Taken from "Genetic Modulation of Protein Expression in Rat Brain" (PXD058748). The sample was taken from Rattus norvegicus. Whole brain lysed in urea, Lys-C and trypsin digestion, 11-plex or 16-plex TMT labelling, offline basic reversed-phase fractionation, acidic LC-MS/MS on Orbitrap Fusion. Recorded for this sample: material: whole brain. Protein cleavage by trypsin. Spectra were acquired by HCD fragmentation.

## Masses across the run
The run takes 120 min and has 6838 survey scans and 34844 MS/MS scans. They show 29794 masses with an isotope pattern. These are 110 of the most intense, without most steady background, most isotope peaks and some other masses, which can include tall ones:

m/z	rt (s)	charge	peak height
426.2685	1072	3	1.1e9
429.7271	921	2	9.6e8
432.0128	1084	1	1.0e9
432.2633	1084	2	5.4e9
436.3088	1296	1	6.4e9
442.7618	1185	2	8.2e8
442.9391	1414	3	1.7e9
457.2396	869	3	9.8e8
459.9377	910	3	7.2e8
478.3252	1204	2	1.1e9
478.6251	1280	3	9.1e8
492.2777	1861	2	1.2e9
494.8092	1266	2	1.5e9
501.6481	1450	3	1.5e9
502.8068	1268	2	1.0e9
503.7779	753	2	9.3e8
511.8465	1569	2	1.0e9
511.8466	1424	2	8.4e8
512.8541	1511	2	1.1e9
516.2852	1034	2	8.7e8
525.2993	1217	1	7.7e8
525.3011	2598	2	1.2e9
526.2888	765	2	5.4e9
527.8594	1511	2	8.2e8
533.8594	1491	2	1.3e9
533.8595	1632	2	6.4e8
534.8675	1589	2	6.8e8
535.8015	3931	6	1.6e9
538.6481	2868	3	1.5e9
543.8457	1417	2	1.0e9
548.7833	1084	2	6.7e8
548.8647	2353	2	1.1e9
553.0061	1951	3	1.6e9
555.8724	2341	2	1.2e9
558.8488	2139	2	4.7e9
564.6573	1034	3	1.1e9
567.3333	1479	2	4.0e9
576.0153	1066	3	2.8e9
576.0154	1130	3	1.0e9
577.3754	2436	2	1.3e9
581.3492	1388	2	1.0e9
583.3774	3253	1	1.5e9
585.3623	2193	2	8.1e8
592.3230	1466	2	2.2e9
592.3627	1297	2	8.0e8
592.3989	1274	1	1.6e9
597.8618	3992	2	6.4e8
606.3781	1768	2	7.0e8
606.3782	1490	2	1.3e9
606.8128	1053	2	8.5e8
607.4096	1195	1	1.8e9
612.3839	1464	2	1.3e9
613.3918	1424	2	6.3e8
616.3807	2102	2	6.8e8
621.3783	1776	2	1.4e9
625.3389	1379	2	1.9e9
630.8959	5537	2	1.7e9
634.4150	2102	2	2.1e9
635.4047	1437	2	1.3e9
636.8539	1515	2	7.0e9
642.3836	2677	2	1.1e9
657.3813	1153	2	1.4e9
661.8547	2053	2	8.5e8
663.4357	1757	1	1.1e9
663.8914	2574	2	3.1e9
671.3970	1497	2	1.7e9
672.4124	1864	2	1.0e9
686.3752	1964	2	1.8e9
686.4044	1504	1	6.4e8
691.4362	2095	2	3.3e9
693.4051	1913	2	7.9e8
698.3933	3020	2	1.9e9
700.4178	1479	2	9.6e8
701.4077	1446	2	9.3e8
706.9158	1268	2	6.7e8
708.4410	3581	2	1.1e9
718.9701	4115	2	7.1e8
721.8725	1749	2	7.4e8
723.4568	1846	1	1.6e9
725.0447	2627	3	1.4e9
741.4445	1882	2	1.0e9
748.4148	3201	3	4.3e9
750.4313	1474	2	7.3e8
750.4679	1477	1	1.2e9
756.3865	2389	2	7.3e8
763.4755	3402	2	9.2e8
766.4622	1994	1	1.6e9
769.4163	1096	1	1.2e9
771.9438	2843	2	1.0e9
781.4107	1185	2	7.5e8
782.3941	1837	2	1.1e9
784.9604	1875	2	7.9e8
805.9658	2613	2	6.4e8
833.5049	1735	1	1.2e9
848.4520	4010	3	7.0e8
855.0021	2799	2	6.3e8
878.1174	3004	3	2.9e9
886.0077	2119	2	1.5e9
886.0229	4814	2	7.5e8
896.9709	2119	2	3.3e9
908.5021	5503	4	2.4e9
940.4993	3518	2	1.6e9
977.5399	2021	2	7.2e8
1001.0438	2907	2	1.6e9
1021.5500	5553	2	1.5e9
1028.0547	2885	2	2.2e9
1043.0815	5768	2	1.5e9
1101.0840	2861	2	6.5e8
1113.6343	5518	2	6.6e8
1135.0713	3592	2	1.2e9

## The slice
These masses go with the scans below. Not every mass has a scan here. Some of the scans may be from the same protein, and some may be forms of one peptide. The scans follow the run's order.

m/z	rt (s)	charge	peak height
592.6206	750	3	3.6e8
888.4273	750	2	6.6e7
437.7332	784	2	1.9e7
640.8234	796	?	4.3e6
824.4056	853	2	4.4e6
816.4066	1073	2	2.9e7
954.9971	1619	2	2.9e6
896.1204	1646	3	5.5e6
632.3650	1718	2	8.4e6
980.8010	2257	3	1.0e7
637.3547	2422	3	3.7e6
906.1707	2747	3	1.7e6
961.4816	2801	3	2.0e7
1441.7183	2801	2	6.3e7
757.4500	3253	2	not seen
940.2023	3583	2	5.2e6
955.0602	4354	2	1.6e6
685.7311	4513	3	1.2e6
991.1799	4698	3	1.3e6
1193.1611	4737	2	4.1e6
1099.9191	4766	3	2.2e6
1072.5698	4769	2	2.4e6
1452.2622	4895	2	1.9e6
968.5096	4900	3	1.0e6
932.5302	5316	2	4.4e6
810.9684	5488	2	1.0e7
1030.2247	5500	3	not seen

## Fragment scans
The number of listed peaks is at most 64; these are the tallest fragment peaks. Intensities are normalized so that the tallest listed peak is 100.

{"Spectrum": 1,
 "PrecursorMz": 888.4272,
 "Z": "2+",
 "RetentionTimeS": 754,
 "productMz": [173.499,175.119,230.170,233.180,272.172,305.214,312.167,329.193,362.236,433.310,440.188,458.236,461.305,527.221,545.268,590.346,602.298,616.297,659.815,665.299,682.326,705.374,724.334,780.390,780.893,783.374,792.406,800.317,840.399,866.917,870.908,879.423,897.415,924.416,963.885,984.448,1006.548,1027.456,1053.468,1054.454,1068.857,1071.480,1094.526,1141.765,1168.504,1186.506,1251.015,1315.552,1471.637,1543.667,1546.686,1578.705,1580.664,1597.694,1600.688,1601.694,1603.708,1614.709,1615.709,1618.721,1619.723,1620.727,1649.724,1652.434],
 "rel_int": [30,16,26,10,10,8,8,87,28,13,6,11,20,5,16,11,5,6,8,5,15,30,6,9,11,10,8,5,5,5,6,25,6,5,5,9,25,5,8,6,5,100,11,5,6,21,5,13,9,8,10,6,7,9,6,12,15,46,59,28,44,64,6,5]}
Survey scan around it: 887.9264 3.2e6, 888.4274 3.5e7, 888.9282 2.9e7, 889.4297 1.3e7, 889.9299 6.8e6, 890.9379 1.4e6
Proposed sequence: [+304.2071]-GVEDSSNTHSEGPR - 0.99
Explained peaks: y1 = 175.119, y2 = 272.172, y3 = 329.193, y4 = 458.236, y5 = 545.268, y6 = 682.326, y7 = 783.374, y8 = 897.415, y9 = 984.448, y10 = 1071.480, y11 = 1186.506, y12 = 1315.552, b1 = 362.236, b2 = 461.305, b3 = 590.346, b4 = 705.374, b5 = 792.406, b8 = 1094.526, b9²⁺ = 616.297, b10²⁺ = 659.815, b11²⁺ = 724.334, y3-NH3 = 312.167, y6-NH3 = 665.299, y10-H2O = 1053.468, y10-NH3 = 1054.454, y11-H2O = 1168.504, a2 = 433.310, int SNTH = 440.188, whole tag = 305.214

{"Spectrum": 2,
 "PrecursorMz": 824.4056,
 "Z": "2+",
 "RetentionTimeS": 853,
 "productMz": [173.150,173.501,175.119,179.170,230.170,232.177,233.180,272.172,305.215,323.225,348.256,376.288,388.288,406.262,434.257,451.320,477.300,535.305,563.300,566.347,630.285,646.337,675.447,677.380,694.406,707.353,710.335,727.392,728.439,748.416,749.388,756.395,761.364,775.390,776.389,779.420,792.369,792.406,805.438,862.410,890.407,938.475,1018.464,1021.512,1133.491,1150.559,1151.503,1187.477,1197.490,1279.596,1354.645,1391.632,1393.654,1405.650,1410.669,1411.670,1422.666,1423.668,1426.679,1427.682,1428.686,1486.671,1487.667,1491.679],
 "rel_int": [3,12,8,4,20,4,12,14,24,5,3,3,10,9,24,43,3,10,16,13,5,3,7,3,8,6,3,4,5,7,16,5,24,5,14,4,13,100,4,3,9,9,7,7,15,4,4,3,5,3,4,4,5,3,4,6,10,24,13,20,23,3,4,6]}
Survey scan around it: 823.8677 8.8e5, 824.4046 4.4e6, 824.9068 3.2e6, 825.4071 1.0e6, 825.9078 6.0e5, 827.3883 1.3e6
Proposed sequence: [+304.2071]-EEM[+15.9949]DEQDK[+304.2071] - 0.99
Explained peaks: y1 = 451.320, y2 = 566.347, y3 = 694.406, y5 = 938.475, b1 = 434.257, b2 = 563.300, b3 = 710.335, b7 = 1197.490, y3-NH3 = 677.380, y4-H2O = 805.438, y6-CH4SO = 1021.512, y7-CH4SO = 1150.559, b3-CH4SO = 646.337, b4-CH4SO = 761.364, b5-CH4SO = 890.407, b6-CH4SO = 1018.464, b7-CH4SO = 1133.491, a1 = 406.262, a2 = 535.305, precursor-CH4SO²⁺ = 792.406, whole tag = 305.215

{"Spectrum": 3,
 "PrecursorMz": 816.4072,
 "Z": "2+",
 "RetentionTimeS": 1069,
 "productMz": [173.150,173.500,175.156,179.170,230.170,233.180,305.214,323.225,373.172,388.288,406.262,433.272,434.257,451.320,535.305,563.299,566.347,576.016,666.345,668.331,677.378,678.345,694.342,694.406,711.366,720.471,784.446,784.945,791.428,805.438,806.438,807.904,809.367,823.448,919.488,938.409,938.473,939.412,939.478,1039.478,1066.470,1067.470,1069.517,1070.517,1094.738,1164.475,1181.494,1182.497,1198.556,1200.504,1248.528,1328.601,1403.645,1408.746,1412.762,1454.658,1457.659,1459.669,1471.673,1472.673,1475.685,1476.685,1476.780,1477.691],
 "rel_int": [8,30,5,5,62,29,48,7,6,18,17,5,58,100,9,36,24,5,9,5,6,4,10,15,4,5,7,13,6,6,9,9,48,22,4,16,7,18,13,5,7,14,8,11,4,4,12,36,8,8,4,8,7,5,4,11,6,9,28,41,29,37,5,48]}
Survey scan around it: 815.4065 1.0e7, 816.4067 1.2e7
Relative to scan 2, the neutral mass is about 16.00 Da lighter. Recurring here: that scan's b1, b2, y1, y2, y3 and y5. Shifted by that mass: that scan's b3 to 694.342, b7 to 1181.494.
Proposed sequence: [+304.2071]-EEMDEQDK[+304.2071] - 0.99
Explained peaks: y1 = 451.320, y2 = 566.347, y3 = 694.406, y4 = 823.448, y5 = 938.473, y6 = 1069.517, y7 = 1198.556, b1 = 434.257, b2 = 563.299, b3 = 694.342, b4 = 809.367, b5 = 938.409, b6 = 1066.470, b7 = 1181.494, y3-NH3 = 677.378, y4-H2O = 805.438, b7-NH3 = 1164.475, a1 = 406.262, a2 = 535.305, a3 = 666.345, whole tag = 305.214, b5 iso1 = 939.412

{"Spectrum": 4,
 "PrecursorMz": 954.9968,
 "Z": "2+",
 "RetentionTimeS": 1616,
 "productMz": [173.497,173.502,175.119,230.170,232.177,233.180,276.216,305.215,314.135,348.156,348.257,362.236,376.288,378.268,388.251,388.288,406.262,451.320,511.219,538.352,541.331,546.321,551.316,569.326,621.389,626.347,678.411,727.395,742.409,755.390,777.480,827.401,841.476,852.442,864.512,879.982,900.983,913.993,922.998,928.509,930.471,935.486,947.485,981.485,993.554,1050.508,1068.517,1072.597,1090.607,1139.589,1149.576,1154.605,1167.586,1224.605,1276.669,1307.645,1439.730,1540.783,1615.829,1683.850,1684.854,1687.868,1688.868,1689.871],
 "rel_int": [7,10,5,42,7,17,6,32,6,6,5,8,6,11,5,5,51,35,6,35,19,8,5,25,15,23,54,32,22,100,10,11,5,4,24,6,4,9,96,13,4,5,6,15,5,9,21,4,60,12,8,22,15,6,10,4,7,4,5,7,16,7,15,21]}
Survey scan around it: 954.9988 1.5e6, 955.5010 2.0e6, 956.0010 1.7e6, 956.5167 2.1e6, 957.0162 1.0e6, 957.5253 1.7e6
Proposed sequence: [+304.2071]-TYGEPESVGM[+15.9949]SK[+304.2071] - 0.99
Explained peaks: y1 = 451.320, y2 = 538.352, y4 = 742.409, y5 = 841.476, y6 = 928.509, y8 = 1154.605, b1 = 406.262, b2 = 569.326, b3 = 626.347, b4 = 755.390, b5 = 852.442, b6 = 981.485, b7 = 1068.517, b8 = 1167.586, b9 = 1224.605, y3-CH4SO = 621.389, y4-CH4SO = 678.411, y5-CH4SO = 777.480, y6-CH4SO = 864.512, y7-CH4SO = 993.554, y8-CH4SO = 1090.607, y10-CH4SO = 1276.669, y11-CH4SO = 1439.730, b2-H2O = 551.316, b7-H2O = 1050.508, b8-H2O = 1149.576, b10-CH4SO = 1307.645, a1 = 378.268, a2 = 541.331, a4 = 727.395, a8 = 1139.589, precursor-CH4SO²⁺ = 922.998, int PES = 314.135, whole tag = 305.215

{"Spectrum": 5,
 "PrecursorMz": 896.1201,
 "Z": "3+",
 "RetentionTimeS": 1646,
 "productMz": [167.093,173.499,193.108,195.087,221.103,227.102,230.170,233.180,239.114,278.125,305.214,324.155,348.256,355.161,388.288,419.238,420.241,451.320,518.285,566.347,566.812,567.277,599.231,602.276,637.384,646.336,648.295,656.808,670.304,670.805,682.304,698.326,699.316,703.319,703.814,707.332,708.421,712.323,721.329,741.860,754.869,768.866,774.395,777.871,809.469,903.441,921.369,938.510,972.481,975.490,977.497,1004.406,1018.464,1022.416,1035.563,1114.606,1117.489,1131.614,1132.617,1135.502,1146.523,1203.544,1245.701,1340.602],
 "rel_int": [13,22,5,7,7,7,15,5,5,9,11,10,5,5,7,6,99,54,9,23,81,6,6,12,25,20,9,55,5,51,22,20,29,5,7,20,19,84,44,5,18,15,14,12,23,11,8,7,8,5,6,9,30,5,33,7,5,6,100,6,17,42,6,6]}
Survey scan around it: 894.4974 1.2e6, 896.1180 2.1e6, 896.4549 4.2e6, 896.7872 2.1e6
Proposed sequence: [+304.2071]-DPEQEDQGHTLPPETAADK[+304.2071] - 0.99
Explained peaks: y1 = 451.320, y2 = 566.347, y3 = 637.384, y4 = 708.421, y5 = 809.469, y6 = 938.510, y7 = 1035.563, y7²⁺ = 518.285, y8 = 1132.617, y8²⁺ = 566.812, y9 = 1245.701, b1 = 420.241, b3 = 646.336, b4 = 774.395, b5 = 903.441, b6 = 1018.464, b7 = 1146.523, b8 = 1203.544, b9 = 1340.602, b9²⁺ = 670.805, b10²⁺ = 721.329, b11²⁺ = 777.871, y8-H2O = 1114.606, b10-H2O²⁺ = 712.323, b11-H2O²⁺ = 768.866, int GH-CO = 167.093, int GH = 195.087, int HT-H2O = 221.103, int PE = 227.102, int HT = 239.114, int PPE = 324.155, int PEQ = 355.161, int PPETAA = 567.277, int PEQED = 599.231, whole tag = 305.214

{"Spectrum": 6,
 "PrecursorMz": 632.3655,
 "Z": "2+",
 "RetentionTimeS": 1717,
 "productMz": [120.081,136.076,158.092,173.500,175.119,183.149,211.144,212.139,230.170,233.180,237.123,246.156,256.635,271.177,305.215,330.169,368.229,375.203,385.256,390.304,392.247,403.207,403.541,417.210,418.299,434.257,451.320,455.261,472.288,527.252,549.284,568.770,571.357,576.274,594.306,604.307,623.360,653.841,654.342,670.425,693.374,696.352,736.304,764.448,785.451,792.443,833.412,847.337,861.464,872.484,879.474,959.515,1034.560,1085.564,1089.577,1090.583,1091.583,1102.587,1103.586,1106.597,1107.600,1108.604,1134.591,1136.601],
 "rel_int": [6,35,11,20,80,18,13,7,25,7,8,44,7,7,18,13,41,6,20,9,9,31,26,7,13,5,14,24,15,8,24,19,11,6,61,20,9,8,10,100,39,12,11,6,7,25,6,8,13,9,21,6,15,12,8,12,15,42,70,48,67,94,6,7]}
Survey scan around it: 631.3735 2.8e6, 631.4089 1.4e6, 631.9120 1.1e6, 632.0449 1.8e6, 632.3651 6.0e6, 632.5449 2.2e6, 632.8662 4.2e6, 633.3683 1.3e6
Proposed sequence: [+304.2071]-SSDVVSPLR - 0.99
Explained peaks: y1 = 175.119, y3 = 385.256, y4 = 472.288, y5 = 571.357, y6 = 670.425, y7 = 785.451, y8 = 872.484, b1 = 392.247, b3 = 594.306, b4 = 693.374, b5 = 792.443, b6 = 879.474, y1-NH3 = 158.092, y2-NH3 = 271.177, y3-NH3 = 368.229, y4-NH3 = 455.261, b6-H2O = 861.464, a5 = 764.448, precursor-H2O²⁺ = 623.360, whole tag = 305.215

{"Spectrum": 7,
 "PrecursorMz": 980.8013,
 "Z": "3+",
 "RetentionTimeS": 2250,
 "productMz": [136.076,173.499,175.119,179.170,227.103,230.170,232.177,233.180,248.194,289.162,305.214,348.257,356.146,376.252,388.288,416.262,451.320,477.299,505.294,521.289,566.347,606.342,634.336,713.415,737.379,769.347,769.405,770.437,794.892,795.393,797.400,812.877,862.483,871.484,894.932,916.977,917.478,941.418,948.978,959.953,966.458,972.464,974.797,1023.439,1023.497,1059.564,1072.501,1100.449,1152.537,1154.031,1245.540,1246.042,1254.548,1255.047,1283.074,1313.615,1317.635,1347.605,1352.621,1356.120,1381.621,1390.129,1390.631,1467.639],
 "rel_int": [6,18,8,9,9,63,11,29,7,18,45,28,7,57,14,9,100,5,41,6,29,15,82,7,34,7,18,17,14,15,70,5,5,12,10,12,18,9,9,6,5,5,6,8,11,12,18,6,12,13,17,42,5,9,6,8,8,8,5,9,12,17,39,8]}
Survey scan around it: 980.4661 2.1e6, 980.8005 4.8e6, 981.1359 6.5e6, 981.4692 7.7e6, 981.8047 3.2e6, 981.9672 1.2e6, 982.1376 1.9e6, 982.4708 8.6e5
Proposed sequence: [+304.2071]-AEEYPEEAEDREESTTGFDK[+304.2071] - 0.99
Explained peaks: y1 = 451.320, y2 = 566.347, y3 = 713.415, y4 = 770.437, y5 = 871.484, y7 = 1059.564, y10²⁺ = 737.379, y11²⁺ = 794.892, y13²⁺ = 894.932, y16²⁺ = 1072.501, y17²⁺ = 1154.031, y19²⁺ = 1283.074, b1 = 376.252, b2 = 505.294, b3 = 634.336, b4 = 797.400, b6 = 1023.497, b7 = 1152.537, b9 = 1352.621, b10 = 1467.639, b13²⁺ = 941.418, b19²⁺ = 1245.540, a1 = 348.257, a2 = 477.299, a3 = 606.342, a4 = 769.405, precursor-H2O³⁺ = 974.797, int PE = 227.103, int PEE = 356.146, imm Y = 136.076, whole tag = 305.214, y11²⁺ iso1 = 795.393, b19²⁺ iso1 = 1246.042

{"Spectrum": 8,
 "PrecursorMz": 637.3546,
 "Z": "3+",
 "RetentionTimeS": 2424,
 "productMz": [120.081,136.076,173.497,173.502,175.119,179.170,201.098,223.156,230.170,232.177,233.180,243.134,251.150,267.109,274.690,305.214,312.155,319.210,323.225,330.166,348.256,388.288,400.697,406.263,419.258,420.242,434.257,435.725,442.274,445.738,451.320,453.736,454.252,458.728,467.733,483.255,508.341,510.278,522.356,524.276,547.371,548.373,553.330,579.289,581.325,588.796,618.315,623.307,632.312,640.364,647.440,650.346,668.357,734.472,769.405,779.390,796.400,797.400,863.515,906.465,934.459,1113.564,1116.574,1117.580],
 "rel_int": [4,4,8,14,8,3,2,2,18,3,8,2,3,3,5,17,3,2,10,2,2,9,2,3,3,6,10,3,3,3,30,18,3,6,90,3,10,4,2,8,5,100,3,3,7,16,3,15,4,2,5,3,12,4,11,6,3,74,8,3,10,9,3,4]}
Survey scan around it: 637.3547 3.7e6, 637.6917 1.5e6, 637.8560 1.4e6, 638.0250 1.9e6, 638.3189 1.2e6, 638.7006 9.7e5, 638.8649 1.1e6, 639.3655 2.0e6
Proposed sequence: [+304.2071]-EFSEHIESVPK[+304.2071] - 0.99
Explained peaks: y1 = 451.320, y2 = 548.373, y2²⁺ = 274.690, y3 = 647.440, y4 = 734.472, y5 = 863.515, b1 = 434.257, b2 = 581.325, b3 = 668.357, b4 = 797.400, b5 = 934.459, b5²⁺ = 467.733, b6²⁺ = 524.276, b7²⁺ = 588.796, b8²⁺ = 632.312, b3-H2O = 650.346, b4-H2O = 779.390, b5-H2O²⁺ = 458.728, b8-H2O²⁺ = 623.307, a1 = 406.263, a2 = 553.330, a3 = 640.364, a4 = 769.405, a5 = 906.465, int HI-CO = 223.156, int IE = 243.134, int HI = 251.150, int EH = 267.109, int IES-H2O = 312.155, int IES = 330.166, imm F = 120.081, whole tag = 305.214

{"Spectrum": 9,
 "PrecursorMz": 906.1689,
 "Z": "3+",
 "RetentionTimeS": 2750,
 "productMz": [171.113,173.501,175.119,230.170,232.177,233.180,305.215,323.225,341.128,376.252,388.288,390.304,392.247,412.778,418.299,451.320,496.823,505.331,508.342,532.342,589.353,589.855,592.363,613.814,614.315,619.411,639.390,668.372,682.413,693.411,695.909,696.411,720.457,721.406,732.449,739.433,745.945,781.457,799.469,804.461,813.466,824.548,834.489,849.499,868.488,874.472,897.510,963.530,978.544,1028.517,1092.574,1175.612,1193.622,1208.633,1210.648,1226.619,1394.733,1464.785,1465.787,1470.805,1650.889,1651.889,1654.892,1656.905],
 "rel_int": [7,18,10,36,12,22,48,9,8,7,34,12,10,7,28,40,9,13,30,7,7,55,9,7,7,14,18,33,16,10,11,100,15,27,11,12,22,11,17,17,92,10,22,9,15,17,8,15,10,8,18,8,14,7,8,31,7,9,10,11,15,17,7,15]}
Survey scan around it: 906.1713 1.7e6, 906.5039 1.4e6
Proposed sequence: [+304.2071]-SK[+304.2071]PAADVNVPTC[+57.0215]SLC[+57.0215]GK[+304.2071] - 0.99
Explained peaks: y1 = 451.320, y2 = 508.342, y3 = 668.372, y4 = 781.457, y5 = 868.488, y6 = 1028.517, y8 = 1226.619, y8²⁺ = 613.814, b1 = 392.247, b2 = 824.548, b2²⁺ = 412.778, b4²⁺ = 496.823, b5²⁺ = 532.342, b6²⁺ = 589.855, b7²⁺ = 639.390, b8²⁺ = 696.411, b9²⁺ = 745.945, whole tag = 305.215, y8²⁺ iso1 = 614.315

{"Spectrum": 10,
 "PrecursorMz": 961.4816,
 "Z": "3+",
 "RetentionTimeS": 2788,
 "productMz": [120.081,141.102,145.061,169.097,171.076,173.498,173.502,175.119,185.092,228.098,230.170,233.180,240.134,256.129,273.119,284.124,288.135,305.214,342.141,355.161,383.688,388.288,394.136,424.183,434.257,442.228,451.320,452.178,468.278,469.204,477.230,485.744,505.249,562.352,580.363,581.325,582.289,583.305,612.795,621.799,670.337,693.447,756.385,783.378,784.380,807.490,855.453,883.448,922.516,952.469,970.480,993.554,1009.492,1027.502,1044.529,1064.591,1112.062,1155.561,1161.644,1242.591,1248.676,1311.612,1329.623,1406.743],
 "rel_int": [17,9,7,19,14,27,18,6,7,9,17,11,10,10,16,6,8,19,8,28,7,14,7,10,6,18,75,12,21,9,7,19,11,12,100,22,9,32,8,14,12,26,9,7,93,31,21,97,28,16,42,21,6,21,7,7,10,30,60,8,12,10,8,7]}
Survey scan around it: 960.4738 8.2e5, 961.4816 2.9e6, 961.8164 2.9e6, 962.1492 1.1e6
Proposed sequence: [+304.2071]-YDSNVSGQSSFGTSPAADNIEK[+304.2071] - 0.99
Explained peaks: y1 = 451.320, y2 = 580.363, y3 = 693.447, y4 = 807.490, y5 = 922.516, y6 = 993.554, y7 = 1064.591, y8 = 1161.644, y8²⁺ = 581.325, y9 = 1248.676, y11 = 1406.743, b1 = 468.278, b2 = 583.305, b3 = 670.337, b4 = 784.380, b5 = 883.448, b6 = 970.480, b7 = 1027.502, b8 = 1155.561, b9 = 1242.591, b10 = 1329.623, y2-H2O = 562.352, b6-H2O = 952.469, b7-H2O = 1009.492, b10-H2O = 1311.612, a4 = 756.385, a5 = 855.453, int PA-CO = 141.102, int SG = 145.061, int PA = 169.097, int SP = 185.092, int PAA = 240.134, int SPA = 256.129, int SGQ = 273.119, int PAAD = 355.161, int PAADN = 469.204, int PAADNI = 582.289, imm F = 120.081, whole tag = 305.214

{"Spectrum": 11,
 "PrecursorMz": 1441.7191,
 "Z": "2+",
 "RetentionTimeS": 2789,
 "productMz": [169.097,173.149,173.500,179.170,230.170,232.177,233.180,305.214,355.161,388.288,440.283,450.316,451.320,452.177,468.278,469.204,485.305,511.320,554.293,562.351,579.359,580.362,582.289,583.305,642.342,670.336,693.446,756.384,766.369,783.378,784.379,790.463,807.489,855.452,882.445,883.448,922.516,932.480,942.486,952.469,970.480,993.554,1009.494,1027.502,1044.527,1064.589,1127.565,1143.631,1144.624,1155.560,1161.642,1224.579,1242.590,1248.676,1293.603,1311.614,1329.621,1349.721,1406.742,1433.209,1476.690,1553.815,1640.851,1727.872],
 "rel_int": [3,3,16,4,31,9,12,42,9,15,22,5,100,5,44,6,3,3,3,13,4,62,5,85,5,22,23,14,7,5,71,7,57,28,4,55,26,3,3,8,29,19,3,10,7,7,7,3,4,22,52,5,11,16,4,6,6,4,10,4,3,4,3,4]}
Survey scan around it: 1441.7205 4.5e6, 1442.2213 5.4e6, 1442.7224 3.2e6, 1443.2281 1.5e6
Same neutral mass as scan 10, in a different charge state and at about the same time. Recurring here: that scan's y3, y4, y5, y6, y7, y8, y9 and y11.
Proposed sequence: [+304.2071]-YDSNVSGQSSFGTSPAADNIEK[+304.2071] - 0.99
Explained peaks: y1 = 451.320, y2 = 580.362, y3 = 693.446, y4 = 807.489, y5 = 922.516, y6 = 993.554, y7 = 1064.589, y8 = 1161.642, y9 = 1248.676, y10 = 1349.721, y11 = 1406.742, y12 = 1553.815, y13 = 1640.851, y14 = 1727.872, b1 = 468.278, b2 = 583.305, b3 = 670.336, b4 = 784.379, b5 = 883.448, b6 = 970.480, b7 = 1027.502, b8 = 1155.560, b9 = 1242.590, b10 = 1329.621, b11 = 1476.690, y2-H2O = 562.351, y4-NH3 = 790.463, y8-H2O = 1143.631, y8-NH3 = 1144.624, b4-H2O = 766.369, b6-H2O = 952.469, b7-H2O = 1009.494, b9-H2O = 1224.579, b10-H2O = 1311.614, a1 = 440.283, a3 = 642.342, a4 = 756.384, a5 = 855.452, a6 = 942.486, a8 = 1127.565, precursor-NH3²⁺ = 1433.209, int PA = 169.097, int PAAD = 355.161, int PAADN = 469.204, int PAADNI = 582.289, whole tag = 305.214

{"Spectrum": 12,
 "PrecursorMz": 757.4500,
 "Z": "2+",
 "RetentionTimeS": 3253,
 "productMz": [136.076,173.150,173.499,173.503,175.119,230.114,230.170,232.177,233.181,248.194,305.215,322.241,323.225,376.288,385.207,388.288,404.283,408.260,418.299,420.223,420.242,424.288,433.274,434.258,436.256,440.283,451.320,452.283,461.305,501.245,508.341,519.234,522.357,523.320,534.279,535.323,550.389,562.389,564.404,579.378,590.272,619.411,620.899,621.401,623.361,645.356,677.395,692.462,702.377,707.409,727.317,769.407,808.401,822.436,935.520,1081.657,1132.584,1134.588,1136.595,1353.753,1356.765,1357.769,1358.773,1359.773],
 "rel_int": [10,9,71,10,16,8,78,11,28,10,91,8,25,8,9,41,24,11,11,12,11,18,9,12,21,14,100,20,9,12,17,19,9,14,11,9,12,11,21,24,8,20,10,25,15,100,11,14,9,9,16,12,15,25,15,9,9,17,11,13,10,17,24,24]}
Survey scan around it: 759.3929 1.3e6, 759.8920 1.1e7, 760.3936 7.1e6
Proposed sequence: [+304.2071]-MTGLDLQK[+304.2071] - 0.99
Explained peaks: y1 = 451.320, y2 = 579.378, y3 = 692.462, b1 = 436.256, b4 = 707.409, b5 = 822.436, b6 = 935.520, a1 = 408.260, whole tag = 305.215

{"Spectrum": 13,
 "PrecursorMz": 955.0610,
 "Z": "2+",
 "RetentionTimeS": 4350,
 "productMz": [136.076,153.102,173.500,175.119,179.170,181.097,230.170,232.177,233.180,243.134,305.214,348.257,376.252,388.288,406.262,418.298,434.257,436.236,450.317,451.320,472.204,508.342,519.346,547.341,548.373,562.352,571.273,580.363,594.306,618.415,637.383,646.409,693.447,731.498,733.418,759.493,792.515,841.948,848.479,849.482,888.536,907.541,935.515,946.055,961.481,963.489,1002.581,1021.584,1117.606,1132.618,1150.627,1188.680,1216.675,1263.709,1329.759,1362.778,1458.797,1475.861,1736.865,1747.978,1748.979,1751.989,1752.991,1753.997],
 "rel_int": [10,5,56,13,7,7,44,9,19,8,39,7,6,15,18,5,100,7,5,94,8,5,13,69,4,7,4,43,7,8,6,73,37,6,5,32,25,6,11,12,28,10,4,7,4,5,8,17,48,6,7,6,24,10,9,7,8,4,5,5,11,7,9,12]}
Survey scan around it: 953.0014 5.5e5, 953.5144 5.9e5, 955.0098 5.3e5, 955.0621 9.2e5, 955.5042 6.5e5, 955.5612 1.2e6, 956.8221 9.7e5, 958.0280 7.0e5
Proposed sequence: [+304.2071]-EIVLENDVLEK[+304.2071] - 0.99
Explained peaks: y1 = 451.320, y2 = 580.363, y3 = 693.447, y4 = 792.515, y5 = 907.541, y6 = 1021.584, y7 = 1150.627, y8 = 1263.709, y9 = 1362.778, y10 = 1475.861, b1 = 434.257, b2 = 547.341, b3 = 646.409, b4 = 759.493, b5 = 888.536, b6 = 1002.581, b7 = 1117.606, b8 = 1216.675, b9 = 1329.759, b10 = 1458.797, y2-H2O = 562.352, y7-H2O = 1132.618, a1 = 406.262, a2 = 519.346, a3 = 618.415, a4 = 731.498, a8 = 1188.680, precursor-H2O²⁺ = 946.055, int LE = 243.134, int LEND = 472.204, whole tag = 305.214

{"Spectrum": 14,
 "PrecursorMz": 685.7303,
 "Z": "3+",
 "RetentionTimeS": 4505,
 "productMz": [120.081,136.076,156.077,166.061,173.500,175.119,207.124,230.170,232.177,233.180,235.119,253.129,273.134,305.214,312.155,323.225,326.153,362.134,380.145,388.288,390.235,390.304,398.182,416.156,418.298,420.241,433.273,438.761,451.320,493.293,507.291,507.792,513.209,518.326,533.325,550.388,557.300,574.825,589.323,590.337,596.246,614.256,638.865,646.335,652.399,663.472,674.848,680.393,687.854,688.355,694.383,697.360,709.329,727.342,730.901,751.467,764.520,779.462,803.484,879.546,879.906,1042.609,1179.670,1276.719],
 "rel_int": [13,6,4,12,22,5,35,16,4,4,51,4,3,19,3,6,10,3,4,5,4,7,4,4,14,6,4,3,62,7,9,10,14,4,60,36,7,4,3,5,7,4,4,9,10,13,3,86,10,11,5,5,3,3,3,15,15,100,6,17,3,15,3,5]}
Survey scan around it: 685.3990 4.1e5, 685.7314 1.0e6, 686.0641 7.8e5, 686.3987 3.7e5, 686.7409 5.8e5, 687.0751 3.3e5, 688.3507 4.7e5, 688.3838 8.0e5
Proposed sequence: [+304.2071]-IDFVPHYDTLVK[+304.2071] - 0.99
Explained peaks: y1 = 451.320, y2 = 550.388, y3 = 663.472, y4 = 764.520, y5 = 879.546, y6 = 1042.609, y7 = 1179.670, y7²⁺ = 590.337, y8 = 1276.719, y8²⁺ = 638.865, b1 = 418.298, b2 = 533.325, b3 = 680.393, b4 = 779.462, b6²⁺ = 507.291, b8²⁺ = 646.335, b9-H2O²⁺ = 687.854, a1 = 390.304, a3 = 652.399, a4 = 751.467, int PH-CO = 207.124, int PH = 235.119, int YDT-H2O = 362.134, int YDT = 380.145, int PHY = 398.182, int HYD = 416.156, int PHYD = 513.209, int PHYDT = 614.256, int PHYDTL = 727.342, imm F = 120.081, imm Y = 136.076, whole tag = 305.214, b6²⁺ iso1 = 507.792, b9-H2O²⁺ iso1 = 688.355

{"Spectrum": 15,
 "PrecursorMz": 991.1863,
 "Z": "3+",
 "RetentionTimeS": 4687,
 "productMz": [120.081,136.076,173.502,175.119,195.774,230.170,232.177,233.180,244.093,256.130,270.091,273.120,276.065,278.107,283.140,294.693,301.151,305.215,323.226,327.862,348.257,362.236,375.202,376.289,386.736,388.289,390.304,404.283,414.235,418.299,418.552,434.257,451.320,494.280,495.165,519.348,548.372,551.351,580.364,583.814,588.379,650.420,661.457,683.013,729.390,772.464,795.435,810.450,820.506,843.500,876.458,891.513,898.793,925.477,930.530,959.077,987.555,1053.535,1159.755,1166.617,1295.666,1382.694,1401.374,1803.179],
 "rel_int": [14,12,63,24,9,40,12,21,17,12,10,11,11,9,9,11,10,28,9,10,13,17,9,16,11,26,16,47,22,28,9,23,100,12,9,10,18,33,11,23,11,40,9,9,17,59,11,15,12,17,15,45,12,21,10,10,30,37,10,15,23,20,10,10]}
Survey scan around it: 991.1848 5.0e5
Proposed sequence: [+304.2071]-VFVC[+57.0215]DQLESPTGFSLGSAPSHK[+304.2071] - 0.99
Explained peaks: y1 = 451.320, y2 = 588.379, y2²⁺ = 294.693, y4 = 772.464, y4²⁺ = 386.736, y5 = 843.500, y6 = 930.530, y7 = 987.555, y7²⁺ = 494.280, y13²⁺ = 795.435, b1 = 404.283, b2 = 551.351, b3 = 650.420, b4 = 810.450, b5 = 925.477, b6 = 1053.535, b7 = 1166.617, b8 = 1295.666, b9 = 1382.694, a1 = 376.289, int DQ = 244.093, int PTG = 256.130, int C[+57.0215]D = 276.065, imm F = 120.081, whole tag = 305.215

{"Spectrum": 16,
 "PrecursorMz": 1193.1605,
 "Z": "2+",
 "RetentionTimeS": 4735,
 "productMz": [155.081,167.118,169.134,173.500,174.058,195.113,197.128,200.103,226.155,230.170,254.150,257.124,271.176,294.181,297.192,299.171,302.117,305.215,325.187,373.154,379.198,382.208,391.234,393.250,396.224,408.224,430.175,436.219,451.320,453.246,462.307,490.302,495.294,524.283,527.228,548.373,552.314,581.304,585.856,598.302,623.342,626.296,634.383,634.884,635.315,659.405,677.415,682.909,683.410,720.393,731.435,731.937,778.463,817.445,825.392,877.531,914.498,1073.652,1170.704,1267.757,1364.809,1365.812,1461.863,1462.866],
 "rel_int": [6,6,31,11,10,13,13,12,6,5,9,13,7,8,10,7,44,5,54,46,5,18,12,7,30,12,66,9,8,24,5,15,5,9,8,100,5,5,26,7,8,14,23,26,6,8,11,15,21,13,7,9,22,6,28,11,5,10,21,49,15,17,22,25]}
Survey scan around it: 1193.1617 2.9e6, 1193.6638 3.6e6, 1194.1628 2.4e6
Proposed sequence: [+42.0106]-MQAGPVQAVPPPPPVVTEPK[+304.2071] - 0.99
Explained peaks: y1 = 451.320, y2 = 548.373, y3 = 677.415, y4 = 778.463, y5 = 877.531, y7 = 1073.652, y8 = 1170.704, y9 = 1267.757, y10 = 1364.809, y10²⁺ = 682.909, y11 = 1461.863, y11²⁺ = 731.435, b1 = 174.058, b2 = 302.117, b3 = 373.154, b4 = 430.175, b5 = 527.228, b6 = 626.296, b8 = 825.392, y3-H2O = 659.405, a6 = 598.302, int GP = 155.081, int PP-CO = 167.118, int PV-CO = 169.134, int PP = 195.113, int PV = 197.128, int QA = 200.103, int GPV = 254.150, int QAG = 257.124, int VPP = 294.181, int VQA = 299.171, int PVQ = 325.187, int GPVQ = 382.208, int VPPP = 391.234, int PPVV = 393.250, int PVQA = 396.224, int PPPVV = 490.302, int PVQAV = 495.294, int PPVVTE = 623.342, whole tag = 305.215, y10²⁺ iso1 = 683.410, y11²⁺ iso1 = 731.937, y10 iso1 = 1365.812, y11 iso1 = 1462.866

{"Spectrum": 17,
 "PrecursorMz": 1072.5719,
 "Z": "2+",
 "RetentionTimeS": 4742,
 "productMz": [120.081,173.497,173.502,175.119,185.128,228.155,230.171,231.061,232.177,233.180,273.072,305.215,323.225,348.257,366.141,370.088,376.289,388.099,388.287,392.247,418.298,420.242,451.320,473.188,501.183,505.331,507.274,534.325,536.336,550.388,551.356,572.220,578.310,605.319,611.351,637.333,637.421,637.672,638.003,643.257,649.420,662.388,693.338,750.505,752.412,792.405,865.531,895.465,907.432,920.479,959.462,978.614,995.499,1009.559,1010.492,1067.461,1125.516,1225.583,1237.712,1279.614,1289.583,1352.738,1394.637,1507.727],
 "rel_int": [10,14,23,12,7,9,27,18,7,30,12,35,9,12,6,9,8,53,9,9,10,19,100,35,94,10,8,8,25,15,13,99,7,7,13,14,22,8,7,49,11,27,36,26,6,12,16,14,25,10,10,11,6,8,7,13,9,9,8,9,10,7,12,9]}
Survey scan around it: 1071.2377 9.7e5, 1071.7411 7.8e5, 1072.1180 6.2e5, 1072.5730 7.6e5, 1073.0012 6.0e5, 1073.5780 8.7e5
Proposed sequence: [+304.2071]-DSADVDC[+57.0215]VLDLSVK[+304.2071] - 0.99
Explained peaks: y1 = 451.320, y2 = 550.388, y3 = 637.421, y4 = 750.505, y5 = 865.531, y6 = 978.614, y8 = 1237.712, y9 = 1352.738, b1 = 420.242, b2 = 507.274, b3 = 578.310, b4 = 693.338, b5 = 792.405, b6 = 907.432, b7 = 1067.461, b9 = 1279.614, b10 = 1394.637, b11 = 1507.727, a1 = 392.247, whole tag = 305.215

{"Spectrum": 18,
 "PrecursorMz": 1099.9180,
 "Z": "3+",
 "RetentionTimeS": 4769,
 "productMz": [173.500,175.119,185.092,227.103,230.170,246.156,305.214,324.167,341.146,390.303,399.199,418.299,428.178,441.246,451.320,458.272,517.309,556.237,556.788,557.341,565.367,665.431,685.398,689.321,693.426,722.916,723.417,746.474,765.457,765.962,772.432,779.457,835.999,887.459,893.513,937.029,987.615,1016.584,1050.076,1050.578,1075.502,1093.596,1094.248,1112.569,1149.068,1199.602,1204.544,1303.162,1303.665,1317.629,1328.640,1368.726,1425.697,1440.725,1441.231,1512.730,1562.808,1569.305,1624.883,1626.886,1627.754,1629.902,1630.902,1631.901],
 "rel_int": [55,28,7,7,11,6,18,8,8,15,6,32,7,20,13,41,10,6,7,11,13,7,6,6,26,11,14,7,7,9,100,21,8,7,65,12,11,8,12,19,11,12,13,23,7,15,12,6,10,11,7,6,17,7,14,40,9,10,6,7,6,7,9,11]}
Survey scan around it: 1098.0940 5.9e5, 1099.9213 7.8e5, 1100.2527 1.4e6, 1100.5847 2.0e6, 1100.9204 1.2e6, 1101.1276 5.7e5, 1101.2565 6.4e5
Proposed sequence: [+304.2071]-LFQPSRPSLNLLDSPESPQDSQVPSVR - 0.99
Explained peaks: y1 = 175.119, y4 = 458.272, y5 = 557.341, y6 = 685.398, y7 = 772.432, y8 = 887.459, y10 = 1112.569, y10²⁺ = 556.788, y11 = 1199.602, y12 = 1328.640, y13 = 1425.697, y14 = 1512.730, y15 = 1627.754, y24²⁺ = 1303.162, y26²⁺ = 1440.725, b1 = 418.299, b2 = 565.367, b3 = 693.426, b6²⁺ = 517.309, b10²⁺ = 722.916, b11²⁺ = 779.457, b12²⁺ = 835.999, b13²⁺ = 893.513, b14²⁺ = 937.029, b16²⁺ = 1050.076, b17²⁺ = 1093.596, y4-NH3 = 441.246, b6-NH3 = 1016.584, a1 = 390.303, a3 = 665.431, precursor-NH3³⁺ = 1094.248, int PS = 185.092, int PE = 227.103, int PQD = 341.146, int SPQD = 428.178, int PQDSQ = 556.237, whole tag = 305.214, b10²⁺ iso1 = 723.417, b16²⁺ iso1 = 1050.578, y24²⁺ iso1 = 1303.665, y26²⁺ iso1 = 1441.231

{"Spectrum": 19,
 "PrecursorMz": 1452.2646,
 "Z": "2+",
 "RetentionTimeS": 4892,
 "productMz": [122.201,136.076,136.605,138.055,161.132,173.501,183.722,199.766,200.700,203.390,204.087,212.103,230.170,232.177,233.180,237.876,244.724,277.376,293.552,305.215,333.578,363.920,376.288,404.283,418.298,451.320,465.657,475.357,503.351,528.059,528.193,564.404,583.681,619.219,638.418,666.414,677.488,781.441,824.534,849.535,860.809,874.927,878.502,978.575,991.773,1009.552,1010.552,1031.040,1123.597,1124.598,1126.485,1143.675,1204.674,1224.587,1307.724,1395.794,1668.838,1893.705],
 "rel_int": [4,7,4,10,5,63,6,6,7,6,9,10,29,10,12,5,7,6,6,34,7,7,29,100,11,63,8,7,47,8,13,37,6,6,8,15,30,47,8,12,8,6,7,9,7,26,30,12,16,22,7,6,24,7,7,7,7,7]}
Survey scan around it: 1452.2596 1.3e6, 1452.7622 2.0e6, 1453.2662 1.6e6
Proposed sequence: [+304.2071]-VVYDLDNPNYTTPEEGDILK[+304.2071] - 0.99
Explained peaks: y1 = 451.320, y2 = 564.404, y3 = 677.488, y5 = 849.535, y6 = 978.575, y8 = 1204.674, b1 = 404.283, b2 = 503.351, b3 = 666.414, b4 = 781.441, b6 = 1009.552, b7 = 1123.597, a1 = 376.288, a2 = 475.357, a3 = 638.418, int NP = 212.103, int PEEGD = 528.193, imm Y = 136.076, whole tag = 305.215, b6 iso1 = 1010.552, b7 iso1 = 1124.598

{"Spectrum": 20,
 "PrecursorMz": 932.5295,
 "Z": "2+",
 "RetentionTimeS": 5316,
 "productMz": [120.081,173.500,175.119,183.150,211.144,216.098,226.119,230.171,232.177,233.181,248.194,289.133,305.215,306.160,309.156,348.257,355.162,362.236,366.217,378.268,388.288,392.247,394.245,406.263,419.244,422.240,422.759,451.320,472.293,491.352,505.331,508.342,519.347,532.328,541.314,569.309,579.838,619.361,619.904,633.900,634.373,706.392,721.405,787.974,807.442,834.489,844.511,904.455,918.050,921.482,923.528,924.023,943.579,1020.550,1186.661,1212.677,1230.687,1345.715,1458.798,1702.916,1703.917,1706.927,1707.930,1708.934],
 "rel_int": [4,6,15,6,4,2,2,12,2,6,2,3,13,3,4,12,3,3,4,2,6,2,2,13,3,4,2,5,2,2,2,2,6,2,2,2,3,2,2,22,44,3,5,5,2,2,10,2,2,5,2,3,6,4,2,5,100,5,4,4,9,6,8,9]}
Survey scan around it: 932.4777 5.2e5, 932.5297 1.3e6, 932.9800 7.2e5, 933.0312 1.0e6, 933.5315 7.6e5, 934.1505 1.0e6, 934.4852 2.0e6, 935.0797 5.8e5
Proposed sequence: [+304.2071]-TLDPLVNTSSLIMR - 0.99
Explained peaks: y1 = 175.119, y2 = 306.160, y3 = 419.244, y4 = 532.328, y5 = 619.361, y6 = 706.392, y7 = 807.442, y8 = 921.482, y9 = 1020.550, y11 = 1230.687, y12 = 1345.715, y13 = 1458.798, b1 = 406.263, b2 = 519.347, b3 = 634.373, b5 = 844.511, b6 = 943.579, y2-NH3 = 289.133, y8-NH3 = 904.455, y11-H2O = 1212.677, a1 = 378.268, a2 = 491.352, precursor-H2O²⁺ = 923.528, precursor-NH3²⁺ = 924.023, int PL-CO = 183.150, int PL = 211.144, int NT = 216.098, whole tag = 305.215

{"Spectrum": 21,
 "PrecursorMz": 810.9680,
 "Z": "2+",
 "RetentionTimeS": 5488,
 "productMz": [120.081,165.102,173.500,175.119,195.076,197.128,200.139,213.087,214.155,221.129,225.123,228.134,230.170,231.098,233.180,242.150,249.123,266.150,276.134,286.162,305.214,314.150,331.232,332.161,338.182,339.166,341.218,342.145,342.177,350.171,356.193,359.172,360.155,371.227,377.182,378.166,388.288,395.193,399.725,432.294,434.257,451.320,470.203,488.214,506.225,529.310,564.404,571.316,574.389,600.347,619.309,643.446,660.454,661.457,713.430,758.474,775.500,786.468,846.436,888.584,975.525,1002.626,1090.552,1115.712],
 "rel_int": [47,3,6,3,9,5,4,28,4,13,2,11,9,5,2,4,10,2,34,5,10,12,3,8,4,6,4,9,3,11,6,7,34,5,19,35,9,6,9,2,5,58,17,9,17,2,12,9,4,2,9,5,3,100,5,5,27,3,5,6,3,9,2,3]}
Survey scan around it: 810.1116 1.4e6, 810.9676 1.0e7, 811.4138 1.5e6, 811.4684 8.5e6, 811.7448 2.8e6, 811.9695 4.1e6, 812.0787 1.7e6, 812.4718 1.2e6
Proposed sequence: [+42.0106]-STFQINLNPLK[+304.2071] - 0.99
Explained peaks: y1 = 451.320, y2 = 564.404, y3 = 661.457, y4 = 775.500, y5 = 888.584, y6 = 1002.626, y7 = 1115.712, b2 = 231.098, b3 = 378.166, b4 = 506.225, b5 = 619.309, b7 = 846.436, y3-H2O = 643.446, y4-NH3 = 758.474, b2-H2O = 213.087, b3-H2O = 360.155, b4-H2O = 488.214, a3 = 350.171, int IN-CO = 200.139, int QI-CO = 214.155, int TF-CO = 221.129, int IN = 228.134, int QI = 242.150, int TF = 249.123, int FQ = 276.134, int INL = 341.218, int NLN = 342.177, int QIN = 356.193, int TFQ-H2O = 359.172, int TFQ = 377.182, imm F = 120.081, whole tag = 305.214
Probably mixed in: [+304.2071]-EHINLGC[+57.0215]DVDFDIAGPSIR (3+, m/z 811.41): y1 = 175.119, y5 = 529.310, b2 = 571.316, y6 = 600.347, y7 = 713.430, y9 = 975.525, y10 = 1090.552

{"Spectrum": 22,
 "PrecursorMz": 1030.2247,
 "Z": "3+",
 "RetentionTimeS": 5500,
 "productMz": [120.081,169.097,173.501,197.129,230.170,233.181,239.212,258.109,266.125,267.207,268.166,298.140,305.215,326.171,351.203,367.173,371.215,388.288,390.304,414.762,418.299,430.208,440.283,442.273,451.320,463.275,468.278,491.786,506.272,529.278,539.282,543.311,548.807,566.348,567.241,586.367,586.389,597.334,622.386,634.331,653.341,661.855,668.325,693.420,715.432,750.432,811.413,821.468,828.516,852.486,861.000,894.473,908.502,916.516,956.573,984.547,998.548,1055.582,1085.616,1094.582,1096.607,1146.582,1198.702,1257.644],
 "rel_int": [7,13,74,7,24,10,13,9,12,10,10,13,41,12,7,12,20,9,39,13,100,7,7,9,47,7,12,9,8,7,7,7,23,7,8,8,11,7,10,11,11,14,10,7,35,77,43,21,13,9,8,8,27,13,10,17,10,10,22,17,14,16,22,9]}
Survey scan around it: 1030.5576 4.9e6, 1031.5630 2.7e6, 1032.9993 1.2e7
Proposed sequence: [+304.2071]-LPAELQELPGLTHQYWSAPSDK[+304.2071] - 0.99
Explained peaks: y1 = 451.320, y2 = 566.348, y4 = 750.432, y5 = 821.468, y6 = 908.502, y7 = 1094.582, y8 = 1257.644, b1 = 418.299, b3 = 586.389, b4 = 715.432, b5 = 828.516, b6 = 956.573, b7 = 1085.616, b8 = 1198.702, b13²⁺ = 852.486, b14²⁺ = 916.516, y7-NH3²⁺ = 539.282, a1 = 390.304, int PA = 169.097, int QE = 258.109, int HQ = 266.125, int LPG = 268.166, int PAE = 298.140, int THQ = 367.173, int PGLTH = 506.272, int PGLTHQ = 634.331, int PAELQE = 668.325, whole tag = 305.215

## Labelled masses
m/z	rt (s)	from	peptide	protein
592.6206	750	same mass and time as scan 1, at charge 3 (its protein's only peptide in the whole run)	[+304.2071]-GVEDSSNTHSEGPR	Prrt2 (rests on one peptide)
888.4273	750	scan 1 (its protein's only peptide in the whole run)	[+304.2071]-GVEDSSNTHSEGPR	Prrt2 (rests on one peptide)
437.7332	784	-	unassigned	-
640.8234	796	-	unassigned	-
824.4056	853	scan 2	[+304.2071]-EEM[+15.9949]DEQDK[+304.2071]	Thrap3
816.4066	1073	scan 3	[+304.2071]-EEMDEQDK[+304.2071]	Thrap3
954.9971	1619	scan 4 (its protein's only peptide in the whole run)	[+304.2071]-TYGEPESVGM[+15.9949]SK[+304.2071]	Emd (rests on one peptide)
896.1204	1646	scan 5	[+304.2071]-DPEQEDQGHTLPPETAADK[+304.2071]	Clmn
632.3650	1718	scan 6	[+304.2071]-SSDVVSPLR	Ltn1
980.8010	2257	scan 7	[+304.2071]-AEEYPEEAEDREESTTGFDK[+304.2071]	Thrap3
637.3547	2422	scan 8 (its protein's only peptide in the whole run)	[+304.2071]-EFSEHIESVPK[+304.2071]	Crybg3 (rests on one peptide)
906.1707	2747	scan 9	[+304.2071]-SK[+304.2071]PAADVNVPTC[+57.0215]SLC[+57.0215]GK[+304.2071]	Zbtb18
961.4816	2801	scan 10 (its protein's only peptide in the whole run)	[+304.2071]-YDSNVSGQSSFGTSPAADNIEK[+304.2071]	Ociad1 (rests on one peptide)
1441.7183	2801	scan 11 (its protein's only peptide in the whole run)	[+304.2071]-YDSNVSGQSSFGTSPAADNIEK[+304.2071]	Ociad1 (rests on one peptide)
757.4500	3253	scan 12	[+304.2071]-MTGLDLQK[+304.2071]	Mrps22
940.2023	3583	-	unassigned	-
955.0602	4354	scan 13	[+304.2071]-EIVLENDVLEK[+304.2071]	Ltn1
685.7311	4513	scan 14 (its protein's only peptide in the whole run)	[+304.2071]-IDFVPHYDTLVK[+304.2071]	Smchd1 (rests on one peptide)
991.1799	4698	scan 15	[+304.2071]-VFVC[+57.0215]DQLESPTGFSLGSAPSHK[+304.2071]	Clmn
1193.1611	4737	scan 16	[+42.0106]-MQAGPVQAVPPPPPVVTEPK[+304.2071]	Sf3a1
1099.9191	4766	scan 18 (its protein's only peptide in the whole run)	[+304.2071]-LFQPSRPSLNLLDSPESPQDSQVPSVR	Phka1 (rests on one peptide)
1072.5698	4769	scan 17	[+304.2071]-DSADVDC[+57.0215]VLDLSVK[+304.2071]	Zbtb18
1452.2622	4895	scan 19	[+304.2071]-VVYDLDNPNYTTPEEGDILK[+304.2071]	Agtpbp1
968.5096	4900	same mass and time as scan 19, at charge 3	[+304.2071]-VVYDLDNPNYTTPEEGDILK[+304.2071]	Agtpbp1
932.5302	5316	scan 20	[+304.2071]-TLDPLVNTSSLIMR	Agtpbp1
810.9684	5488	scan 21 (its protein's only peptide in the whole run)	[+42.0106]-STFQINLNPLK[+304.2071]	Sypl (rests on one peptide)
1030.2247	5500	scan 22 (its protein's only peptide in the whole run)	[+304.2071]-LPAELQELPGLTHQYWSAPSDK[+304.2071]	Apex1 (rests on one peptide)

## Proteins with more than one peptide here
- Scans 2, 3 and 7: 2 peptides of Thyroid hormone receptor-associated protein 3 (Thrap3, Q5M7V8). These scans cover residues 425-432 and 789-808 of its 951 residues.
- Scans 5 and 15: 2 peptides of Calmin (Clmn, A0A8I5ZQ75). These scans cover residues 350-371 and 643-661 of its 1079 residues.
- Scans 6 and 13: 2 peptides of E3 ubiquitin-protein ligase listerin (Ltn1, F1M9Q3). These scans cover residues 610-618 and 1047-1057 of its 1798 residues.
- Scans 9 and 17: 2 peptides of Zinc finger and BTB domain-containing protein 18 (Zbtb18, Q9JKY3). These scans cover residues 232-245 and 401-417 of its 522 residues.
- Scans 19 and 20: 2 peptides of Cytosolic carboxypeptidase 1 (Agtpbp1, A6KAI4). These scans cover residues 310-323 and 685-704 of its 1219 residues.